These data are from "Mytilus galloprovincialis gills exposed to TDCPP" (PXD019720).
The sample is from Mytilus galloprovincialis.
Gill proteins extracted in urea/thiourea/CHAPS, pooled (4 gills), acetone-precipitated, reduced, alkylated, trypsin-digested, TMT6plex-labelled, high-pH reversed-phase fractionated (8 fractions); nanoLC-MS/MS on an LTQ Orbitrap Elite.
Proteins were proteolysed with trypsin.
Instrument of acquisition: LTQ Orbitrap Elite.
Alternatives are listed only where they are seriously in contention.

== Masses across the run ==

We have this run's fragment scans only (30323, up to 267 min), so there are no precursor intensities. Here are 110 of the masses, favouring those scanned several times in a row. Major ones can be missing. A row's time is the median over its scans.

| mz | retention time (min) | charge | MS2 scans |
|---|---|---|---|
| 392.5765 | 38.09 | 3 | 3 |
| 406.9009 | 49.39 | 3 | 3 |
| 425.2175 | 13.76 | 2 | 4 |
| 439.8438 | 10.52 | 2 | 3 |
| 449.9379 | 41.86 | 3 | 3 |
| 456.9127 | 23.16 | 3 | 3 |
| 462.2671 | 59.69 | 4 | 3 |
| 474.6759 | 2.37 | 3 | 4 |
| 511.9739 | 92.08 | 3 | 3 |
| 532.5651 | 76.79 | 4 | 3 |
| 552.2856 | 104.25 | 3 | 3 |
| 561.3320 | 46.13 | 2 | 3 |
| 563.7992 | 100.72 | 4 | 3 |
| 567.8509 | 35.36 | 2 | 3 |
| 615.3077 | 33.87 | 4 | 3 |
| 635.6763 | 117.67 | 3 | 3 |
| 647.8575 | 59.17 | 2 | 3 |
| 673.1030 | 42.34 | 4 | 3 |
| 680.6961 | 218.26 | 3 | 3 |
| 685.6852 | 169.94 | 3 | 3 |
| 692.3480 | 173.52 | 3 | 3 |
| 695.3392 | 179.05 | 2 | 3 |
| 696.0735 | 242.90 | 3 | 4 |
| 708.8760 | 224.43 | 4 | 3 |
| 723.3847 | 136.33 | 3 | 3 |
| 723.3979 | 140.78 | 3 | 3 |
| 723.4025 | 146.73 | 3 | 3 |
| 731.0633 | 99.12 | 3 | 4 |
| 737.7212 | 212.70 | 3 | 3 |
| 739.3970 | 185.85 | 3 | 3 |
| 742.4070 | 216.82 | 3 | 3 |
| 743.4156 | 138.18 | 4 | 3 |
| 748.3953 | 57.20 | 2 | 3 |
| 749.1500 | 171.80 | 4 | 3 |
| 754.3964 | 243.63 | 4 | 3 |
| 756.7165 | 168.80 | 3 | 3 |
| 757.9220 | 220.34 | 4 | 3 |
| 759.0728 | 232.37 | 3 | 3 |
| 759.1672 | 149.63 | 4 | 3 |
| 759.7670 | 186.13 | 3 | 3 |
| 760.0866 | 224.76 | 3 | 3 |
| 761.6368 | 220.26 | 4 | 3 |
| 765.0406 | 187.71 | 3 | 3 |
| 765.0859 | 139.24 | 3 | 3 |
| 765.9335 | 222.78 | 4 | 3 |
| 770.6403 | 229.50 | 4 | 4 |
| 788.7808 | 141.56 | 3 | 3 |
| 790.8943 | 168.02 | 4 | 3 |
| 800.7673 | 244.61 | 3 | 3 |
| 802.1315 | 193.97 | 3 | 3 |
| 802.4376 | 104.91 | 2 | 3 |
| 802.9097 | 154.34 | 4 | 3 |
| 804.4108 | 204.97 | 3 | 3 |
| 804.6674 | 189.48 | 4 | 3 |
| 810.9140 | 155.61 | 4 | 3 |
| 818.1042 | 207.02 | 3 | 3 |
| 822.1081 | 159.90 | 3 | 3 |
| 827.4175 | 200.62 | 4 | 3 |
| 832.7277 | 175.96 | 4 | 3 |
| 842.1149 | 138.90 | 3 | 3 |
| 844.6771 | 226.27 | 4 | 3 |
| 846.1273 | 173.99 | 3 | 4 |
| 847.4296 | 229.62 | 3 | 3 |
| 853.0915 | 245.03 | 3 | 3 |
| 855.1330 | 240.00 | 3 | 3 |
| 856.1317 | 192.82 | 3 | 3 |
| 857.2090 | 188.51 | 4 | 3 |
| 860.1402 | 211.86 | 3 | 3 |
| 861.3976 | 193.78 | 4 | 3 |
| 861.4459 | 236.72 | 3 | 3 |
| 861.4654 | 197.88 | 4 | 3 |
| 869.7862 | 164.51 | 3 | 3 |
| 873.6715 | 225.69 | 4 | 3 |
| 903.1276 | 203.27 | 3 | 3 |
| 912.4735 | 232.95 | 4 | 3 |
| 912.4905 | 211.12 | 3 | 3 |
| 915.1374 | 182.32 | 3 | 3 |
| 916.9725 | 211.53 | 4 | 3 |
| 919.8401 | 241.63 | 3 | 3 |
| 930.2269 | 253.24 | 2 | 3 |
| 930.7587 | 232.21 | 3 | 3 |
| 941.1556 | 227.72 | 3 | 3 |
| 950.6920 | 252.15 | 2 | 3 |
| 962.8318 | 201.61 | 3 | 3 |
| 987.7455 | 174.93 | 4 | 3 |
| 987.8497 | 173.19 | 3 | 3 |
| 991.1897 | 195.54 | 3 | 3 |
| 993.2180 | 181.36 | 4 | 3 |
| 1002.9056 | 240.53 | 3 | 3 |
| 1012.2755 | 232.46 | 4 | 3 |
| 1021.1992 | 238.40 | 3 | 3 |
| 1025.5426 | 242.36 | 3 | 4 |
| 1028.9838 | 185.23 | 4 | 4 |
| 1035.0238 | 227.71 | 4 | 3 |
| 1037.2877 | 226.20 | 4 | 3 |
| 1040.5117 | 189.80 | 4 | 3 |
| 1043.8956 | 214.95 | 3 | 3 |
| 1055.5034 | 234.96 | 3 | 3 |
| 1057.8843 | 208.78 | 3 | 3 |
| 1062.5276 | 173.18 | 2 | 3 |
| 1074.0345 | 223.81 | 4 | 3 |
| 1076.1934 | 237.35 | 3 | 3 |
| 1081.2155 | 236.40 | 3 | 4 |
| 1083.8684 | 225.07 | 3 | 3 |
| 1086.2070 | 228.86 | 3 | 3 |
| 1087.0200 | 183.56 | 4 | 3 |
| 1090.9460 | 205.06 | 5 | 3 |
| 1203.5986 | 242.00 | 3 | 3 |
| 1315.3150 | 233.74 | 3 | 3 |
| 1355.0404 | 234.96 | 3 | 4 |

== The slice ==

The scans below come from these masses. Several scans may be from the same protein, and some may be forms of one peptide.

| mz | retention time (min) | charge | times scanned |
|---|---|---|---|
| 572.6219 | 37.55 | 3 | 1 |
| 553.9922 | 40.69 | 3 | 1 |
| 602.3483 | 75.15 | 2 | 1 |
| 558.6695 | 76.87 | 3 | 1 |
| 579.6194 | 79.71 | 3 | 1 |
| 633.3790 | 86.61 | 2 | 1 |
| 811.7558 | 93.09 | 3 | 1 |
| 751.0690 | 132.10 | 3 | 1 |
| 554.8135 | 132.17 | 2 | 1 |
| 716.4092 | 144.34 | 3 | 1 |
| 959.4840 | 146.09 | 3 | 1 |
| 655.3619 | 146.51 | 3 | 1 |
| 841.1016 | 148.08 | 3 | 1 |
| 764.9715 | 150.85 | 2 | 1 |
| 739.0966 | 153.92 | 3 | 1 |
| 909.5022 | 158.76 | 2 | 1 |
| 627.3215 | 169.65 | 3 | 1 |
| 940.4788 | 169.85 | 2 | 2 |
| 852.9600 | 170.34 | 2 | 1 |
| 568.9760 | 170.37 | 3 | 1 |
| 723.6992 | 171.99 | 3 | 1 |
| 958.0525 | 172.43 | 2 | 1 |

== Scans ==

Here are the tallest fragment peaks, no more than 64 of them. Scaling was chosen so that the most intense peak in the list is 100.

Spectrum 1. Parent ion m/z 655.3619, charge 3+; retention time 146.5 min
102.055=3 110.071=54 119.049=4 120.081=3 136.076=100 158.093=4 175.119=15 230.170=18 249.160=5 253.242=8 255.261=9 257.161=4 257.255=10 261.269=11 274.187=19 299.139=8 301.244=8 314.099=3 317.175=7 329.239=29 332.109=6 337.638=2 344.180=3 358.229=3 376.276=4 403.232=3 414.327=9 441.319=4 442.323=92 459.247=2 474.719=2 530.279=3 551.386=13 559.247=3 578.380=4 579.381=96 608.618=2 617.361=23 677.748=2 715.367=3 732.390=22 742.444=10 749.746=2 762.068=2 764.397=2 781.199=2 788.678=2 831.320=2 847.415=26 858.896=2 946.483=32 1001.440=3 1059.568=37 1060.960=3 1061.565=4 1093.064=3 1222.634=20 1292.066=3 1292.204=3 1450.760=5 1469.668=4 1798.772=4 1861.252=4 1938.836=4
Fragment matches:
imm E 102.055
imm H 110.071
imm Y 136.076
y1-NH3 158.093
y1 175.119
whole tag 230.170
y2-NH3 257.161
y2 274.187
a1 301.244
int. DDT-H2O 314.099
b1 329.239
int. DDT 332.109
int. TLE 344.180
y3 403.232
a2 414.327
b2 442.323
a3 551.386
b3 579.381
y5 617.361
y6-NH3 715.367
y6 732.390
b4 742.444
y7 847.415
y8 946.483
y9 1059.568
y10 1222.634
Proposed peptide: [+229.1629]-VIHYYLVDDTLEVR (99%)
Source protein: EF-hand domain-containing protein 1 (MGAL_10B034900, A0A8B6DR40)

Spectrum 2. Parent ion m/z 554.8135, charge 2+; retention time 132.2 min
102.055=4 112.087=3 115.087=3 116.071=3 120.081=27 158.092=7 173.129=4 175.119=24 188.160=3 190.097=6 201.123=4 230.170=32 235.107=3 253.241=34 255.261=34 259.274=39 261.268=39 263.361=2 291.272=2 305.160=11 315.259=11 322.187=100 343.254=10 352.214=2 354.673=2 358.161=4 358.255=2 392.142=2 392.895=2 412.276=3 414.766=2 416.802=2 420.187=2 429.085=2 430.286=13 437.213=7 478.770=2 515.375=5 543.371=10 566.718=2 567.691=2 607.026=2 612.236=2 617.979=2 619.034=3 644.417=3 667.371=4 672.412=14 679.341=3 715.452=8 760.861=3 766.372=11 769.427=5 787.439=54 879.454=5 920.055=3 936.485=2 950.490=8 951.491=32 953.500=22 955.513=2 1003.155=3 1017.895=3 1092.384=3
Fragment matches:
imm E 102.055
imm R-NH3 112.087
imm F 120.081
y1-NH3 158.092
int. SL-CO 173.129
y1 175.119
int. SL 201.123
whole tag 230.170
y2-NH3 305.160
a1 315.259
y2 322.187
b1 343.254
int. LED 358.161
int. EDF 392.142
b2-H2O 412.276
y3-NH3 420.187
b2 430.286
y3 437.213
a3 515.375
b3 543.371
a4 644.417
b4 672.412
y5 679.341
y6 766.372
b5-H2O 769.427
b5 787.439
Proposed peptide: [+229.1629]-ISLEDFR (98%)
Source protein: EF-hand domain-containing protein 1 (MGAL_10B034900, A0A8B6DR40)

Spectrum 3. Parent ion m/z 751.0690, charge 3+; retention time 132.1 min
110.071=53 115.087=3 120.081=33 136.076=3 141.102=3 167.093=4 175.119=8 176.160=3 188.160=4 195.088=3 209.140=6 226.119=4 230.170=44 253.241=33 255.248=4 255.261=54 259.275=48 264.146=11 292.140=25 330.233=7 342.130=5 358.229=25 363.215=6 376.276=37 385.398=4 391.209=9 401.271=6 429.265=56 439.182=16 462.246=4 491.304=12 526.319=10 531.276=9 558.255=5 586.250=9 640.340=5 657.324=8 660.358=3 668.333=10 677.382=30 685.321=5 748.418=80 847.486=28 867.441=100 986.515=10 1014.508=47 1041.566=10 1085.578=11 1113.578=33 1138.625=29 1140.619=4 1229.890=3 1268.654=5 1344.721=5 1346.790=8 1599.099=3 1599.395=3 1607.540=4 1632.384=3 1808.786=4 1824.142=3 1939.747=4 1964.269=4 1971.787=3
Fragment matches:
imm H 110.071
imm F 120.081
int. GH-CO 167.093
int. GH 195.088
whole tag 230.170
int. PGH 292.140
a1 330.233
int. PED 342.130
b1 358.229
y1 376.276
int. VPGH 391.209
a2 401.271
b2 429.265
int. PPED 439.182
int. PGHVA 462.246
y2 491.304
b3 526.319
int. PPEDF 586.250
y3-NH3 660.358
y3 677.382
int. PPEDFV 685.321
y4 748.418
y5 847.486
b6 867.441
a7 986.515
b7 1014.508
y7 1041.566
a8 1085.578
b8 1113.578
y8 1138.625
Proposed peptide: [+229.1629]-QAPPEDFVPGHVAWDK[+229.1629] (99%)
Source protein: EF-hand domain-containing protein 1 (MGAL_10B034900, A0A8B6DR40)

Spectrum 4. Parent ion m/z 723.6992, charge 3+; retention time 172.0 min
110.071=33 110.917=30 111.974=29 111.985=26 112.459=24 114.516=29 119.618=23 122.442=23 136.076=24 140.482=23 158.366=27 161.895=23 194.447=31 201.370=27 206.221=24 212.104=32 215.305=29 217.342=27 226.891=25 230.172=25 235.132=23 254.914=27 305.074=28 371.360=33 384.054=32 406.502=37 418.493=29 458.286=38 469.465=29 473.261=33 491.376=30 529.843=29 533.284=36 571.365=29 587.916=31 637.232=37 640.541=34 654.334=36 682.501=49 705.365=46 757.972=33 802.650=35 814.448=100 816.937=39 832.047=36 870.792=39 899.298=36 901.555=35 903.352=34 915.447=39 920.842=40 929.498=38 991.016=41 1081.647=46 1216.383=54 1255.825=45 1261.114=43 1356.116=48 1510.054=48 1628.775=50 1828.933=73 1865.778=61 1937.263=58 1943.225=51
Fragment matches:
imm Y 136.076
whole tag 230.172
b2 458.286
y4 533.284
b3 571.365
y6 705.365
b5 814.448
Proposed peptide: [+229.1629]-DIIQDEPNYFTAPFNR (90%)
Source protein: Anoctamin (MGAL_10B007630, A0A8B6D6T7)

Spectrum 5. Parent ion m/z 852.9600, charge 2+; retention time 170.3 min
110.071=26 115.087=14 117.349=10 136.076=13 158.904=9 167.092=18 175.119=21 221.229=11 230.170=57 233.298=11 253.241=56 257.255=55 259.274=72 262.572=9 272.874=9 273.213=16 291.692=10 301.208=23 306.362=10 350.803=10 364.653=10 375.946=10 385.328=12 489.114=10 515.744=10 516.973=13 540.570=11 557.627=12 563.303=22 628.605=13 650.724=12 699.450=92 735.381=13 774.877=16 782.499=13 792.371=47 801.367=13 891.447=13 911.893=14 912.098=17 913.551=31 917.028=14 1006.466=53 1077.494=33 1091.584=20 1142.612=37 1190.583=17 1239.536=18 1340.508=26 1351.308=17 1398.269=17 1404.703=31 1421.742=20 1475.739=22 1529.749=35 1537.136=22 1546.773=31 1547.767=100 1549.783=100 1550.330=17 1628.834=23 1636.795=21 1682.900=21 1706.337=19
Fragment matches:
y1 175.119
whole tag 230.170
a1 273.213
b1 301.208
b3 563.303
y6 699.450
b5 792.371
b6 891.447
y8 913.551
b7 1006.466
b8 1077.494
y10 1142.612
b9 1190.583
y12 1404.703
Proposed peptide: [+229.1629]-AFDNDVDAILQVR (99%)
Source protein: Propionyl-CoA carboxylase beta chain, mitochondrial (MGAL_10B075948, A0A8B6EPF5)

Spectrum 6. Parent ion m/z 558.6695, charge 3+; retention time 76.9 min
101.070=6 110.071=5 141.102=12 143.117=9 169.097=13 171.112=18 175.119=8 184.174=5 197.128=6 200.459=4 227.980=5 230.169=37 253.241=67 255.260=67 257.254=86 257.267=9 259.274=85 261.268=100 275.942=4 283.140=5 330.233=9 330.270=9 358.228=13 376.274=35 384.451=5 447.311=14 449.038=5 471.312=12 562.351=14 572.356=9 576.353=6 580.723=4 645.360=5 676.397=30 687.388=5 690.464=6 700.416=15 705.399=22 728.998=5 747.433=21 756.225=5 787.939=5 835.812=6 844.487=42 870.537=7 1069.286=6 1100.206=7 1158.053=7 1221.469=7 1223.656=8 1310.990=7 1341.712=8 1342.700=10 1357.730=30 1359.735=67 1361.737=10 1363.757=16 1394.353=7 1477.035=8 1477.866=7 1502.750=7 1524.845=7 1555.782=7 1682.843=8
Fragment matches:
imm Q 101.070
whole tag 230.169
a1 330.233
b1 358.228
y1 376.274
y2 447.311
b2 471.312
b3 572.356
y3 576.353
y4-H2O 687.388
b4 700.416
y4 705.399
Proposed peptide: [+229.1629]-QLTQLREEAK[+229.1629] (99%)
Source protein: Guanine nucleotide-binding protein subunit gamma (MGAL_10B071212, A0A8B6FG57)

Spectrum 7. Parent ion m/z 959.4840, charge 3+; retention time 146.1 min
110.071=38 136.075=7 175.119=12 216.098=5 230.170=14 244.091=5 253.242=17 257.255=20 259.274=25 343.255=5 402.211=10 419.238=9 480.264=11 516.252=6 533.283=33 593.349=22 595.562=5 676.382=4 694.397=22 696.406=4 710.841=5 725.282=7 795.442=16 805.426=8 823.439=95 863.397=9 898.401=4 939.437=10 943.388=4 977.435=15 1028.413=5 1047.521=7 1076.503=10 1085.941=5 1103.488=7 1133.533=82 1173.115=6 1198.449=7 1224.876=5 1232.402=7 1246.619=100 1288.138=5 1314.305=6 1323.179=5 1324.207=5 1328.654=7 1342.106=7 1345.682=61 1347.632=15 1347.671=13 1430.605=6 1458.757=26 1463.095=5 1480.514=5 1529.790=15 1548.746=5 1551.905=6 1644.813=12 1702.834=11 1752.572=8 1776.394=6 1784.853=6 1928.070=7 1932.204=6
Fragment matches:
imm H 110.071
imm Y 136.075
y1 175.119
int. SQ 216.098
whole tag 230.170
int. GDA 244.091
y3-NH3 402.211
y3 419.238
b2 480.264
y4-NH3 516.252
y4 533.283
b3 593.349
b4-H2O 676.382
b4 694.397
a5 795.442
b5-H2O 805.426
b5 823.439
y7 863.397
y8 977.435
b7 1047.521
y9 1076.503
y10 1133.533
y11 1246.619
y12-NH3 1328.654
y12 1345.682
b10 1347.632
y13 1458.757
y14 1529.790
y15 1644.813
Proposed peptide: [+229.1629]-SYITEHSQGDALVIGVNQSDNPFR (99%)
Source protein: Guanine nucleotide-binding protein subunit gamma (MGAL_10B071212, A0A8B6FG57)

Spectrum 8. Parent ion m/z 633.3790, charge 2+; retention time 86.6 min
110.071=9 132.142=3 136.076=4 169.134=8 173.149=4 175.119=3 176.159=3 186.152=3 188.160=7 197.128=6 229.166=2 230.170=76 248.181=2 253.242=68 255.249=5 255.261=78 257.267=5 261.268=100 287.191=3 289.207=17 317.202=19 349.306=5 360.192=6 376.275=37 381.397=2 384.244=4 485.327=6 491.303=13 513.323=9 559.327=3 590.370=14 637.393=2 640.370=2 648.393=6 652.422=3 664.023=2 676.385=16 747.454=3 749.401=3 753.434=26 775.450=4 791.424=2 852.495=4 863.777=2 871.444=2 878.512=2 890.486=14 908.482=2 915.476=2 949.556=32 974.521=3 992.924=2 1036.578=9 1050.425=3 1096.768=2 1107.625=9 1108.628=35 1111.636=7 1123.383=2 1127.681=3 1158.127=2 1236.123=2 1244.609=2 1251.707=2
Fragment matches:
imm Y 136.076
whole tag 230.170
a1 289.207
b1 317.202
y1 376.275
a3 485.327
b3 513.323
y4 753.434
y5 852.495
b6 890.486
y6 949.556
Proposed peptide: [+229.1629]-SPVDYVK[+229.1629] (30%); [+229.1629]-SPVYDVK[+229.1629] (25%)
The order of two neighbouring residues is in doubt.
Source protein: Septum formation protein (MGAL_10B020279, A0A8B6EYV5), if the peptide is right

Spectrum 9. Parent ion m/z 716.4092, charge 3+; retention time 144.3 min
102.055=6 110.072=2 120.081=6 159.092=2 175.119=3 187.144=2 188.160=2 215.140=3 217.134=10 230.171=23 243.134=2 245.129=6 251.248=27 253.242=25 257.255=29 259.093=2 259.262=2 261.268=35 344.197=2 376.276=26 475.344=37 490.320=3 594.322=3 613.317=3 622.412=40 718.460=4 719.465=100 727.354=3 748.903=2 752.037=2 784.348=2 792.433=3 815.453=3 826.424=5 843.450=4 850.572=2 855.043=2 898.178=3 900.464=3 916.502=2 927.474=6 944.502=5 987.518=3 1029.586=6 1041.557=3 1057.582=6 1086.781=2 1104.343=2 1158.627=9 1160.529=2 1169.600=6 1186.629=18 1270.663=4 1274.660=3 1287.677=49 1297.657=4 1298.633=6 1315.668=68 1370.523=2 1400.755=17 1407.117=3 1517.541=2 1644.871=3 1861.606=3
Fragment matches:
imm E 102.055
imm F 120.081
int. TL-CO 187.144
int. TL 215.140
int. PF-CO 217.134
whole tag 230.171
int. LE 243.134
int. PF 245.129
int. EE 259.093
int. PFV 344.197
y1 376.276
y2 475.344
b3-NH3 613.317
y3 622.412
y4 719.465
b4-NH3 727.354
y12-NH3(2+) 815.453
b5-NH3 826.424
b5 843.450
a6 916.502
b6-NH3 927.474
b6 944.502
a7 1029.586
b7 1057.582
a8 1158.627
b8-NH3 1169.600
b8 1186.629
a9 1287.677
b9-H2O 1297.657
b9-NH3 1298.633
b9 1315.668
Proposed peptide: [+229.1629]-DRENVTLEEIPFVK[+229.1629] (99%)
Source protein: IQ domain-containing protein K (MGAL_10B021888, A0A8B6CCZ1)

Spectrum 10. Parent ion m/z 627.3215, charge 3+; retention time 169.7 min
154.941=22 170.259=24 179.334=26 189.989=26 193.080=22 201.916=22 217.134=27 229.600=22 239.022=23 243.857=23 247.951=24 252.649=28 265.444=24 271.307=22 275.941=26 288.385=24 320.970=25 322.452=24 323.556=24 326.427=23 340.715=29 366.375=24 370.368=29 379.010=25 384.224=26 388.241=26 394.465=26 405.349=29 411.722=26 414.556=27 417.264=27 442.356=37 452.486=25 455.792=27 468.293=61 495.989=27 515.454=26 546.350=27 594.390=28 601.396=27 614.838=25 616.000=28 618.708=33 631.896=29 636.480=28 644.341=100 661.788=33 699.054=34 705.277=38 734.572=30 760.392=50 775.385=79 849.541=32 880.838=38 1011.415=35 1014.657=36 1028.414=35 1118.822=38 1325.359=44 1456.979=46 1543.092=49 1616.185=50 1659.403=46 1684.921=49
Fragment matches:
y4 468.293
b4 644.341
y6 760.392
b5 775.385
Proposed peptide: [+229.1629]-LADDMMTIYEPPVR (90%)
Source protein: EF-hand domain-containing protein 1 (MGAL_10B034900, A0A8B6DR40)

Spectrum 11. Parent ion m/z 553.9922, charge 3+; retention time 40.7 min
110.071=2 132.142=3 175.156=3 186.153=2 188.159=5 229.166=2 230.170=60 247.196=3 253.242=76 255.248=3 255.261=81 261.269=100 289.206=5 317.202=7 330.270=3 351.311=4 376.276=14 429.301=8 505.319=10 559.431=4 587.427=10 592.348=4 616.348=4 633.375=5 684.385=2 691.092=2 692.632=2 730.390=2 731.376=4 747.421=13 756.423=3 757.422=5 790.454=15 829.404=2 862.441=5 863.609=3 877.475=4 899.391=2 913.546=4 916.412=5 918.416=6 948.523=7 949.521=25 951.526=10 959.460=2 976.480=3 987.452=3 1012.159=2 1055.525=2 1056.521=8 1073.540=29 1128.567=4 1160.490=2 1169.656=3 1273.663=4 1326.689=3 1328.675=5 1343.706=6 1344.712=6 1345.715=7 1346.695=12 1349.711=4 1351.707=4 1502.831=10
Fragment matches:
whole tag 230.170
y1 376.276
y2 505.319
a1 559.431
b1 587.427
y3-NH3 616.348
y3 633.375
y4-NH3 730.390
y4 747.421
y5 862.441
b4 913.546
y6-NH3 959.460
y6 976.480
y7-H2O 1055.525
y7-NH3 1056.521
y7 1073.540
Proposed peptide: [+229.1629]-K[+229.1629]PNDNQEK[+229.1629] (99%)
Source protein: mitogen-activated protein kinase kinase (MGAL_10B032708, A0A0C5PTA2)

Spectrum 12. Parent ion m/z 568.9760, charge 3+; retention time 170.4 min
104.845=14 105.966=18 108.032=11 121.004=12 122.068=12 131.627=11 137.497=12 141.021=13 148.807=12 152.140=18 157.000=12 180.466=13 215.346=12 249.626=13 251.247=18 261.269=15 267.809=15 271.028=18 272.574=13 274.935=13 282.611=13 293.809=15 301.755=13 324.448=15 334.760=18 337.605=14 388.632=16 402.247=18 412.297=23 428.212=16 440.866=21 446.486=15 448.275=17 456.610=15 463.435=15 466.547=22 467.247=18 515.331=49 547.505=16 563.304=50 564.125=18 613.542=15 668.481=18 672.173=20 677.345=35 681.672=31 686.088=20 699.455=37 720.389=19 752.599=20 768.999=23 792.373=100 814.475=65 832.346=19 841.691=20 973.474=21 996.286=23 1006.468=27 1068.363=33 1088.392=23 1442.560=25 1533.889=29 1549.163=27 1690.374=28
Same neutral mass as scan 5, in a different charge state and at about the same time. Recurring here: scan 5's b3, b5, b7 and y6.
Fragment matches:
y3 402.247
b2 448.275
y4 515.331
b3 563.304
b4 677.345
y6 699.455
b5 792.373
y7 814.475
b7 1006.468
Proposed peptide: [+229.1629]-AFDNDVDAILQVR (99%)
Source protein: Propionyl-CoA carboxylase beta chain, mitochondrial (MGAL_10B075948, A0A8B6EPF5)

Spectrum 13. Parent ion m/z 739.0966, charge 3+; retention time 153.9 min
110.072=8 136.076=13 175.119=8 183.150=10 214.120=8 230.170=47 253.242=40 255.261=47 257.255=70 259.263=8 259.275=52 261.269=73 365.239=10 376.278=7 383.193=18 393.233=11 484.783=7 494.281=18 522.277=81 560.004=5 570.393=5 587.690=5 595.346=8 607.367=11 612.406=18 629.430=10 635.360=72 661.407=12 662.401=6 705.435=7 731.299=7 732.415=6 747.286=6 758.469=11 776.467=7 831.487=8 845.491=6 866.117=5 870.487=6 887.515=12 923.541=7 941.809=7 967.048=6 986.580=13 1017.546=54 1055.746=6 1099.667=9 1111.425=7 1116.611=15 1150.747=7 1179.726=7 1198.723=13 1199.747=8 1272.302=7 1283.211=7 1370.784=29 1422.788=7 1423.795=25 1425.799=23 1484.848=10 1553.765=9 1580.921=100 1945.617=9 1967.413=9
Fragment matches:
imm Y 136.076
y1 175.119
whole tag 230.170
a1 365.239
int. PIGD 383.193
b1 393.233
a2 494.281
b2 522.277
int. PIGDVL 595.346
a3 607.367
y3-NH3 612.406
y3 629.430
b3 635.360
b4 732.415
y4 758.469
b5 845.491
y5-NH3 870.487
y5 887.515
y6 986.580
b7 1017.546
y7 1099.667
b8 1116.611
y8 1198.723
y10 1370.784
y12 1580.921
Proposed peptide: [+229.1629]-YEIPIGDVLVEEPK[+229.1629]R (99%)
Source protein: Neutral alpha-glucosidase AB (MGAL_10B088361, A0A8B6E2Z9)

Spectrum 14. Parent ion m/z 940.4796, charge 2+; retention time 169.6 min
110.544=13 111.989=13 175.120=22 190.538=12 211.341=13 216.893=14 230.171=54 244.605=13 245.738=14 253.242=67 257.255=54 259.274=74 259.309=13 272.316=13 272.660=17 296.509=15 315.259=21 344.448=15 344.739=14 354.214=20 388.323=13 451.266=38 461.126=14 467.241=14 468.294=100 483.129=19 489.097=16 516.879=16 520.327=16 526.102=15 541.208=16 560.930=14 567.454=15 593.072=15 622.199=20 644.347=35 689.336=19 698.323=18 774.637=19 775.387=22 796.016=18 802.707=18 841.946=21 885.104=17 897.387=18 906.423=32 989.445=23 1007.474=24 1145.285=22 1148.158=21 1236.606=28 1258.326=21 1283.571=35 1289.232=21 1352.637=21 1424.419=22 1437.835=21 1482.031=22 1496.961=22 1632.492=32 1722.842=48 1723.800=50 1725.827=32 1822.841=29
The same neutral mass as scan 10, at another charge and at about the same time. The peaks in common include that scan's b4, b5 and y4.
Fragment matches:
y1 175.120
whole tag 230.171
a1 315.259
y3-NH3 354.214
y4-NH3 451.266
y4 468.294
b4 644.347
b5 775.387
b6 906.423
b7 1007.474
y10 1236.606
Proposed peptide: [+229.1629]-LADDMMTIYEPPVR (90%)
Source protein: EF-hand domain-containing protein 1 (MGAL_10B034900, A0A8B6DR40)

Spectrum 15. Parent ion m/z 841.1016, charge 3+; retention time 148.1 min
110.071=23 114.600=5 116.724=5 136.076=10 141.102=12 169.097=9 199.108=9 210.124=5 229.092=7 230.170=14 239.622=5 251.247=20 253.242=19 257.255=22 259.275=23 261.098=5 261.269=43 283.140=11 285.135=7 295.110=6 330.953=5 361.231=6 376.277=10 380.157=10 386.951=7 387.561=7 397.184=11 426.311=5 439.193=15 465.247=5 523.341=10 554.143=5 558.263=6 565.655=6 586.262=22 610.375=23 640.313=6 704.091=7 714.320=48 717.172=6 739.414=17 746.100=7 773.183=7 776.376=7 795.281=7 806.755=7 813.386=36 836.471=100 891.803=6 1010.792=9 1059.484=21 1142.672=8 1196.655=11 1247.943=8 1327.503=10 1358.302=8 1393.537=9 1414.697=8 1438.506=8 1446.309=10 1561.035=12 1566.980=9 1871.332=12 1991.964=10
Fragment matches:
imm H 110.071
imm Y 136.076
int. PA-CO 141.102
int. PA 169.097
int. NN 229.092
whole tag 230.170
int. PAN 283.140
int. HF 285.135
y1 376.277
int. PANN 397.184
b4 439.193
y2 523.341
a5 558.263
b5 586.262
y3 610.375
b6 714.320
y4 739.414
b7 813.386
y5 836.471
b9-H2O 1059.484
Proposed peptide: SDVHFQVYTVPANNLPESFK[+229.1629] (90%)
Source protein: CLIC N-terminal domain-containing protein (MGAL_10B092320A, A0A8B6C045)

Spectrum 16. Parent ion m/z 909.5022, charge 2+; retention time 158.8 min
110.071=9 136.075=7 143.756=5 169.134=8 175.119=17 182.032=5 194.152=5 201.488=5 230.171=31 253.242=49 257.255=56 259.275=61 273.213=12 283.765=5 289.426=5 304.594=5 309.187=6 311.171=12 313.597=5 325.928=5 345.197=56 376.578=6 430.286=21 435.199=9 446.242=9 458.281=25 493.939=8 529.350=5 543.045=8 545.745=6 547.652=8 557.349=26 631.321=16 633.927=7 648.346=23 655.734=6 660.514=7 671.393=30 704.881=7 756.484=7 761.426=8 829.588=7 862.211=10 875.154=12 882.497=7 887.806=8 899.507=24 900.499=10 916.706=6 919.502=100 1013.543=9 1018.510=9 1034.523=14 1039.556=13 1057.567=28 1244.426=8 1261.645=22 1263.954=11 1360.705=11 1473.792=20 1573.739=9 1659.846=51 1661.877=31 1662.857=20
Fragment matches:
imm Y 136.075
y1 175.119
whole tag 230.171
int. PVN 311.171
b1 345.197
a2 430.286
y3-NH3 435.199
b2 458.281
a3 529.350
b3 557.349
y11(2+) 631.321
y5 648.346
b4 671.393
y6 761.426
b6 899.507
parent-H2O(2+) 900.499
y8 919.502
y9 1034.523
b8-H2O 1039.556
b8 1057.567
y11 1261.645
y12 1360.705
y13 1473.792
Proposed peptide: [+229.1629]-DLVNLDGTIPVNYR (99%)
Source protein: ESCRT-I complex subunit TSG101 (MGAL_10B039327, A0A8B6C846)

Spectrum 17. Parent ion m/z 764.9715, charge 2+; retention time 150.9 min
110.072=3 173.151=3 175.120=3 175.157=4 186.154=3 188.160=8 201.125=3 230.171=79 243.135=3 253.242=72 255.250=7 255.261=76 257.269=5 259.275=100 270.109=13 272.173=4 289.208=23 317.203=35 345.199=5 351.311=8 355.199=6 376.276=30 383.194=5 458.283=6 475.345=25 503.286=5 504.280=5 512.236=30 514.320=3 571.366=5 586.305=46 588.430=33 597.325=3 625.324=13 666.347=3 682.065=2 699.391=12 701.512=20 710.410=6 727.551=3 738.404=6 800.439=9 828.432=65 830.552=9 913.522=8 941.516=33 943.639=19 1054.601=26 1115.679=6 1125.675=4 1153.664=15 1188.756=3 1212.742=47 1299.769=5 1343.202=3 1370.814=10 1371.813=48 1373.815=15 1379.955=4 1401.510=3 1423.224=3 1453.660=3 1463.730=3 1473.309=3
Fragment matches:
whole tag 230.171
int. LE 243.135
int. PGD 270.109
a1 289.208
b1 317.203
y1 376.276
int. PGDL 383.194
y2 475.345
int. PGDLE 512.236
b4 586.305
y3 588.430
int. PGDLEI 625.324
b5 699.391
y4 701.512
a6 800.439
b6 828.432
y5 830.552
a7 913.522
b7 941.516
y6 943.639
b8 1054.601
y8 1115.679
a9 1125.675
b9 1153.664
y9 1212.742
Proposed peptide: [+229.1629]-SPGDLEILVK[+229.1629] (99%)
Source protein: EF-hand domain-containing protein 1 (MGAL_10B034900, A0A8B6DR40)

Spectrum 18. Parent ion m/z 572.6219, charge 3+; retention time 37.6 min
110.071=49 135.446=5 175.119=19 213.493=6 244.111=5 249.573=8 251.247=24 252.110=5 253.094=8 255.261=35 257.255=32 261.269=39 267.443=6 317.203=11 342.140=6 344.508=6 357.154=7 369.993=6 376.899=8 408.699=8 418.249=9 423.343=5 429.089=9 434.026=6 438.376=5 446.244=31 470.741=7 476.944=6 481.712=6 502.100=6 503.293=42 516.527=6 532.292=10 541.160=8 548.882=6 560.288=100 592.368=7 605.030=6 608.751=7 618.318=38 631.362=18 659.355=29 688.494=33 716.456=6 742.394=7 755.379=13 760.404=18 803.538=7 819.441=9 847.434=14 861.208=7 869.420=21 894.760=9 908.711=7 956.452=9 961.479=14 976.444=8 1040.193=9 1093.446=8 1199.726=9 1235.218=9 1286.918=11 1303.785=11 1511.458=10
Fragment matches:
imm H 110.071
y1 175.119
int. NH 252.110
int. HD 253.094
b1 317.203
a2 418.249
b2 446.244
y4 503.293
a3 532.292
b3 560.288
y5 618.318
a4 631.362
b4 659.355
b5-H2O 742.394
y6 755.379
b5 760.404
a6 819.441
b6 847.434
y7 869.420
y8 956.452
b7 961.479
Proposed peptide: [+229.1629]-SENVTSNHDSLQR (99%)
Source protein: Sulfhydryl light chain (MGAL_10B030682, A0A8B6HRK0)

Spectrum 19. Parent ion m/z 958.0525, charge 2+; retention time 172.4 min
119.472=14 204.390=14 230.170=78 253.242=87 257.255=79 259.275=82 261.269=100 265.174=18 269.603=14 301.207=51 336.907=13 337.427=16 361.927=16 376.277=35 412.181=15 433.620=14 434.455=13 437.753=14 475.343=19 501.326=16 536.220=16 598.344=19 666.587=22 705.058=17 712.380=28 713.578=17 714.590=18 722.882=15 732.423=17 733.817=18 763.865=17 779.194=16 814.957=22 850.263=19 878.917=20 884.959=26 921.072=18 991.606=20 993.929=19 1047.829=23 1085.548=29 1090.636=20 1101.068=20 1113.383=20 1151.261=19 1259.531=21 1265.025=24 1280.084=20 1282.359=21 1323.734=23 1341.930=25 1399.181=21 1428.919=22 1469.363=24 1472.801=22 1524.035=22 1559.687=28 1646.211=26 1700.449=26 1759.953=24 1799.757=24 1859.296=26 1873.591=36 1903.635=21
Fragment matches:
whole tag 230.170
b1 301.207
y1 376.277
y2 475.343
b4 598.344
b5 712.380
b8 1085.548
y7 1090.636
Proposed peptide: [+229.1629]-APAENIMELELVK[+229.1629] (90%)
Source protein: Disks large protein 1 (MGAL_10B041582, A0A8B6ENN7)

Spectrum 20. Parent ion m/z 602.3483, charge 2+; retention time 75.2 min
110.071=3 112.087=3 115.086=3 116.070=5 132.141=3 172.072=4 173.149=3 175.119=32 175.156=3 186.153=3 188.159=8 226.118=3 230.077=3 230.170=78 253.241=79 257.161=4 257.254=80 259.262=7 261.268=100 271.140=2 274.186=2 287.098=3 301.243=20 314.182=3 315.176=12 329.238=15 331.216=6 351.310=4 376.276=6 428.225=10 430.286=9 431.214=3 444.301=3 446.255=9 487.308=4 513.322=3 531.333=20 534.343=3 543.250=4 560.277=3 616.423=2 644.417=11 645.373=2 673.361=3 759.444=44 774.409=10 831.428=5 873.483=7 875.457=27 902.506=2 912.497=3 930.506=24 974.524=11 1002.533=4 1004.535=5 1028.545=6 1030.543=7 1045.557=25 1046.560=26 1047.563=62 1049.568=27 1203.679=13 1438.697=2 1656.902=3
Fragment matches:
imm R-NH3 112.087
y1 175.119
whole tag 230.170
y2-NH3 257.161
int. NGV 271.140
y2 274.186
int. DNG 287.098
a1 301.243
y3-NH3 314.182
b1 329.238
y4-NH3 428.225
b2 430.286
int. TTLD 431.214
b3-H2O 513.322
b3 531.333
y5-NH3 543.250
y5 560.277
a4 616.423
b4 644.417
y6 673.361
b5 759.444
y7 774.409
b6 873.483
y8 875.457
b7-H2O 912.497
b7 930.506
Proposed peptide: [+229.1629]-VTTLDNGVR (99%)
Source protein: Mitochondrial-processing peptidase subunit beta (MGAL_10B028366, A0A8B6G0R5)

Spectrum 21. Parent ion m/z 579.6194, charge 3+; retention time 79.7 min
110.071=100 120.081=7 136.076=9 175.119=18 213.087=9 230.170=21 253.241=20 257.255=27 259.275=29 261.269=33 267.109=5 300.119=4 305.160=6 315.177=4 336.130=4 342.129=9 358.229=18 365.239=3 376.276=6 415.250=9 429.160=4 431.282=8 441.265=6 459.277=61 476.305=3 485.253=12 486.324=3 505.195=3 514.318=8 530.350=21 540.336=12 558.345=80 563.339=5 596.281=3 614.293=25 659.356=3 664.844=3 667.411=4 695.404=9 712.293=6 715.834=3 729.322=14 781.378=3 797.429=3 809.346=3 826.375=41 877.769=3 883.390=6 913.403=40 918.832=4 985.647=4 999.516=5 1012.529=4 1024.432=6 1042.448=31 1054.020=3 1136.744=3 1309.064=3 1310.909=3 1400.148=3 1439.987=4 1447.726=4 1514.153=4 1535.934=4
Fragment matches:
imm H 110.071
imm F 120.081
imm Y 136.076
y1 175.119
int. PD 213.087
whole tag 230.170
int. HE 267.109
int. SPD 300.119
y2-NH3 305.160
int. PDE 342.129
b1 358.229
int. ESPD 429.160
a2 431.282
b2-H2O 441.265
b2 459.277
y3 485.253
int. PDEY 505.195
a3 530.350
b3-H2O 540.336
b3 558.345
y4-H2O 596.281
y4 614.293
a4 667.411
b4 695.404
y5-NH3 712.293
y5 729.322
y6-NH3 809.346
y6 826.375
y7 913.403
y8-H2O 1024.432
y8 1042.448
Proposed peptide: [+229.1629]-QTVHESPDEYFR (99%)
Source protein: EF-hand domain-containing protein 1 (MGAL_10B034900, A0A8B6DR40)

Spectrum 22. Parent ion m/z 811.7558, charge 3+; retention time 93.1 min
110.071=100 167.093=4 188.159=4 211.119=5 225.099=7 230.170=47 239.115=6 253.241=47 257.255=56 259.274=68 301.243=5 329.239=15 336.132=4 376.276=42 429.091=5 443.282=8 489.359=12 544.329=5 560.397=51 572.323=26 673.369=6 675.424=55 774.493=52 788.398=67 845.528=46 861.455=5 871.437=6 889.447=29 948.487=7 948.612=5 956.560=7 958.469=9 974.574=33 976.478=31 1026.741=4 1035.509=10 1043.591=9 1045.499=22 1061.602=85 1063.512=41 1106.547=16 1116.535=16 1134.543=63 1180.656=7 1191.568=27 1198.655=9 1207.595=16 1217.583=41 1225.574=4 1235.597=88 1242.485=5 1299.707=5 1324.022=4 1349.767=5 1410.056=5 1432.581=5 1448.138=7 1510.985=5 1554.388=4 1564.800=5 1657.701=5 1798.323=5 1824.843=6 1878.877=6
Fragment matches:
imm H 110.071
int. TH-CO 211.119
int. HS 225.099
whole tag 230.170
int. TH 239.115
a1 301.243
b1 329.239
y1 376.276
b2 443.282
y2 489.359
a3 544.329
y3 560.397
b3 572.323
b4 673.369
y4 675.424
y5 774.493
b5 788.398
y6 845.528
a6 861.455
b6-H2O 871.437
b6 889.447
a7 948.487
y7-H2O 956.560
b7-H2O 958.469
y7 974.574
b7 976.478
a8 1035.509
y8-H2O 1043.591
b8-H2O 1045.499
y8 1061.602
b8 1063.512
a9 1106.547
b9-H2O 1116.535
b9 1134.543
y9-H2O 1180.656
y9 1198.655
a10 1207.595
b10-H2O 1217.583
b10 1235.597
y10 1299.707
Proposed peptide: [+229.1629]-VNETDTSSATHSEAVDALK[+229.1629] (99%)
Source protein: Disks large protein 1 (MGAL_10B041582, A0A8B6ENN7)

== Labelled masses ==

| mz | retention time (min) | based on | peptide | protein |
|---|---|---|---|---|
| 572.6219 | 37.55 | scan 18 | [+229.1629]-SENVTSNHDSLQR | Sulfhydryl light chain (A0A8B6HRK0) |
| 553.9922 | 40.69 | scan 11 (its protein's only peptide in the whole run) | [+229.1629]-K[+229.1629]PNDNQEK[+229.1629] | mitogen-activated protein kinase kinase (A0A0C5PTA2) (rests on one peptide) |
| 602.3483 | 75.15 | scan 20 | [+229.1629]-VTTLDNGVR | Mitochondrial-processing peptidase subunit beta (A0A8B6G0R5) |
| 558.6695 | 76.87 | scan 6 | [+229.1629]-QLTQLREEAK[+229.1629] | Guanine nucleotide-binding protein subunit gamma (A0A8B6FG57) |
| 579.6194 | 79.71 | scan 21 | [+229.1629]-QTVHESPDEYFR | EF-hand domain-containing protein 1 (A0A8B6DR40) |
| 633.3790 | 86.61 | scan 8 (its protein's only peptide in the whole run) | [+229.1629]-SPVDYVK[+229.1629] (only a guess) | Septum formation protein (A0A8B6EYV5), if the peptide is right (rests on one peptide) |
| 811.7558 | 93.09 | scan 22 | [+229.1629]-VNETDTSSATHSEAVDALK[+229.1629] | Disks large protein 1 (A0A8B6ENN7) |
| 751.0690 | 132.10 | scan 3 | [+229.1629]-QAPPEDFVPGHVAWDK[+229.1629] | EF-hand domain-containing protein 1 (A0A8B6DR40) |
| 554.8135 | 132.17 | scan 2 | [+229.1629]-ISLEDFR | EF-hand domain-containing protein 1 (A0A8B6DR40) |
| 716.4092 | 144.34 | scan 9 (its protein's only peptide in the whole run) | [+229.1629]-DRENVTLEEIPFVK[+229.1629] | IQ domain-containing protein K (A0A8B6CCZ1) (rests on one peptide) |
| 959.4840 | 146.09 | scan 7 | [+229.1629]-SYITEHSQGDALVIGVNQSDNPFR | Guanine nucleotide-binding protein subunit gamma (A0A8B6FG57) |
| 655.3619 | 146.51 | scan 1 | [+229.1629]-VIHYYLVDDTLEVR | EF-hand domain-containing protein 1 (A0A8B6DR40) |
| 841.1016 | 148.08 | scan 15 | SDVHFQVYTVPANNLPESFK[+229.1629] | CLIC N-terminal domain-containing protein (A0A8B6C045) |
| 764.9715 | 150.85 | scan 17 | [+229.1629]-SPGDLEILVK[+229.1629] | EF-hand domain-containing protein 1 (A0A8B6DR40) |
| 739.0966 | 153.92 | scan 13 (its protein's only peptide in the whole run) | [+229.1629]-YEIPIGDVLVEEPK[+229.1629]R | Neutral alpha-glucosidase AB (A0A8B6E2Z9) (rests on one peptide) |
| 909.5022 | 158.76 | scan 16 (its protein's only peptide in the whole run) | [+229.1629]-DLVNLDGTIPVNYR | ESCRT-I complex subunit TSG101 (A0A8B6C846) (rests on one peptide) |
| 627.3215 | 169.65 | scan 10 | [+229.1629]-LADDMMTIYEPPVR | EF-hand domain-containing protein 1 (A0A8B6DR40) |
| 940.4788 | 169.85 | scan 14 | [+229.1629]-LADDMMTIYEPPVR | EF-hand domain-containing protein 1 (A0A8B6DR40) |
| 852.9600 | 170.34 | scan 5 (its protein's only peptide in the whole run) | [+229.1629]-AFDNDVDAILQVR | Propionyl-CoA carboxylase beta chain, mitochondrial (A0A8B6EPF5) (rests on one peptide) |
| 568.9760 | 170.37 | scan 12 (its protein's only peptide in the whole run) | [+229.1629]-AFDNDVDAILQVR | Propionyl-CoA carboxylase beta chain, mitochondrial (A0A8B6EPF5) (rests on one peptide) |
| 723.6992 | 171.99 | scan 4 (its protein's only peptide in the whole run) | [+229.1629]-DIIQDEPNYFTAPFNR | Anoctamin (A0A8B6D6T7) (rests on one peptide) |
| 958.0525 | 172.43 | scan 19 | [+229.1629]-APAENIMELELVK[+229.1629] | Disks large protein 1 (A0A8B6ENN7) |

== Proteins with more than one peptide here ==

- Scans 1, 2, 3, 10, 14, 17 and 21: 6 peptides of EF-hand domain-containing protein 1 (MGAL_10B034900, A0A8B6DR40). These scans cover residues 1229-1244, 1255-1266, 1415-1428, 1596-1609, 1705-1714 and 1782-1788 of its 1794 residues.
- Scans 6 and 7: 2 peptides of Guanine nucleotide-binding protein subunit gamma (MGAL_10B071212, A0A8B6FG57). These scans cover residues 11-20 and 35-58 of its 66 residues.
- Scans 19 and 22: 2 peptides of Disks large protein 1 (MGAL_10B041582, A0A8B6ENN7). These scans cover residues 142-160 and 175-187 of its 791 residues.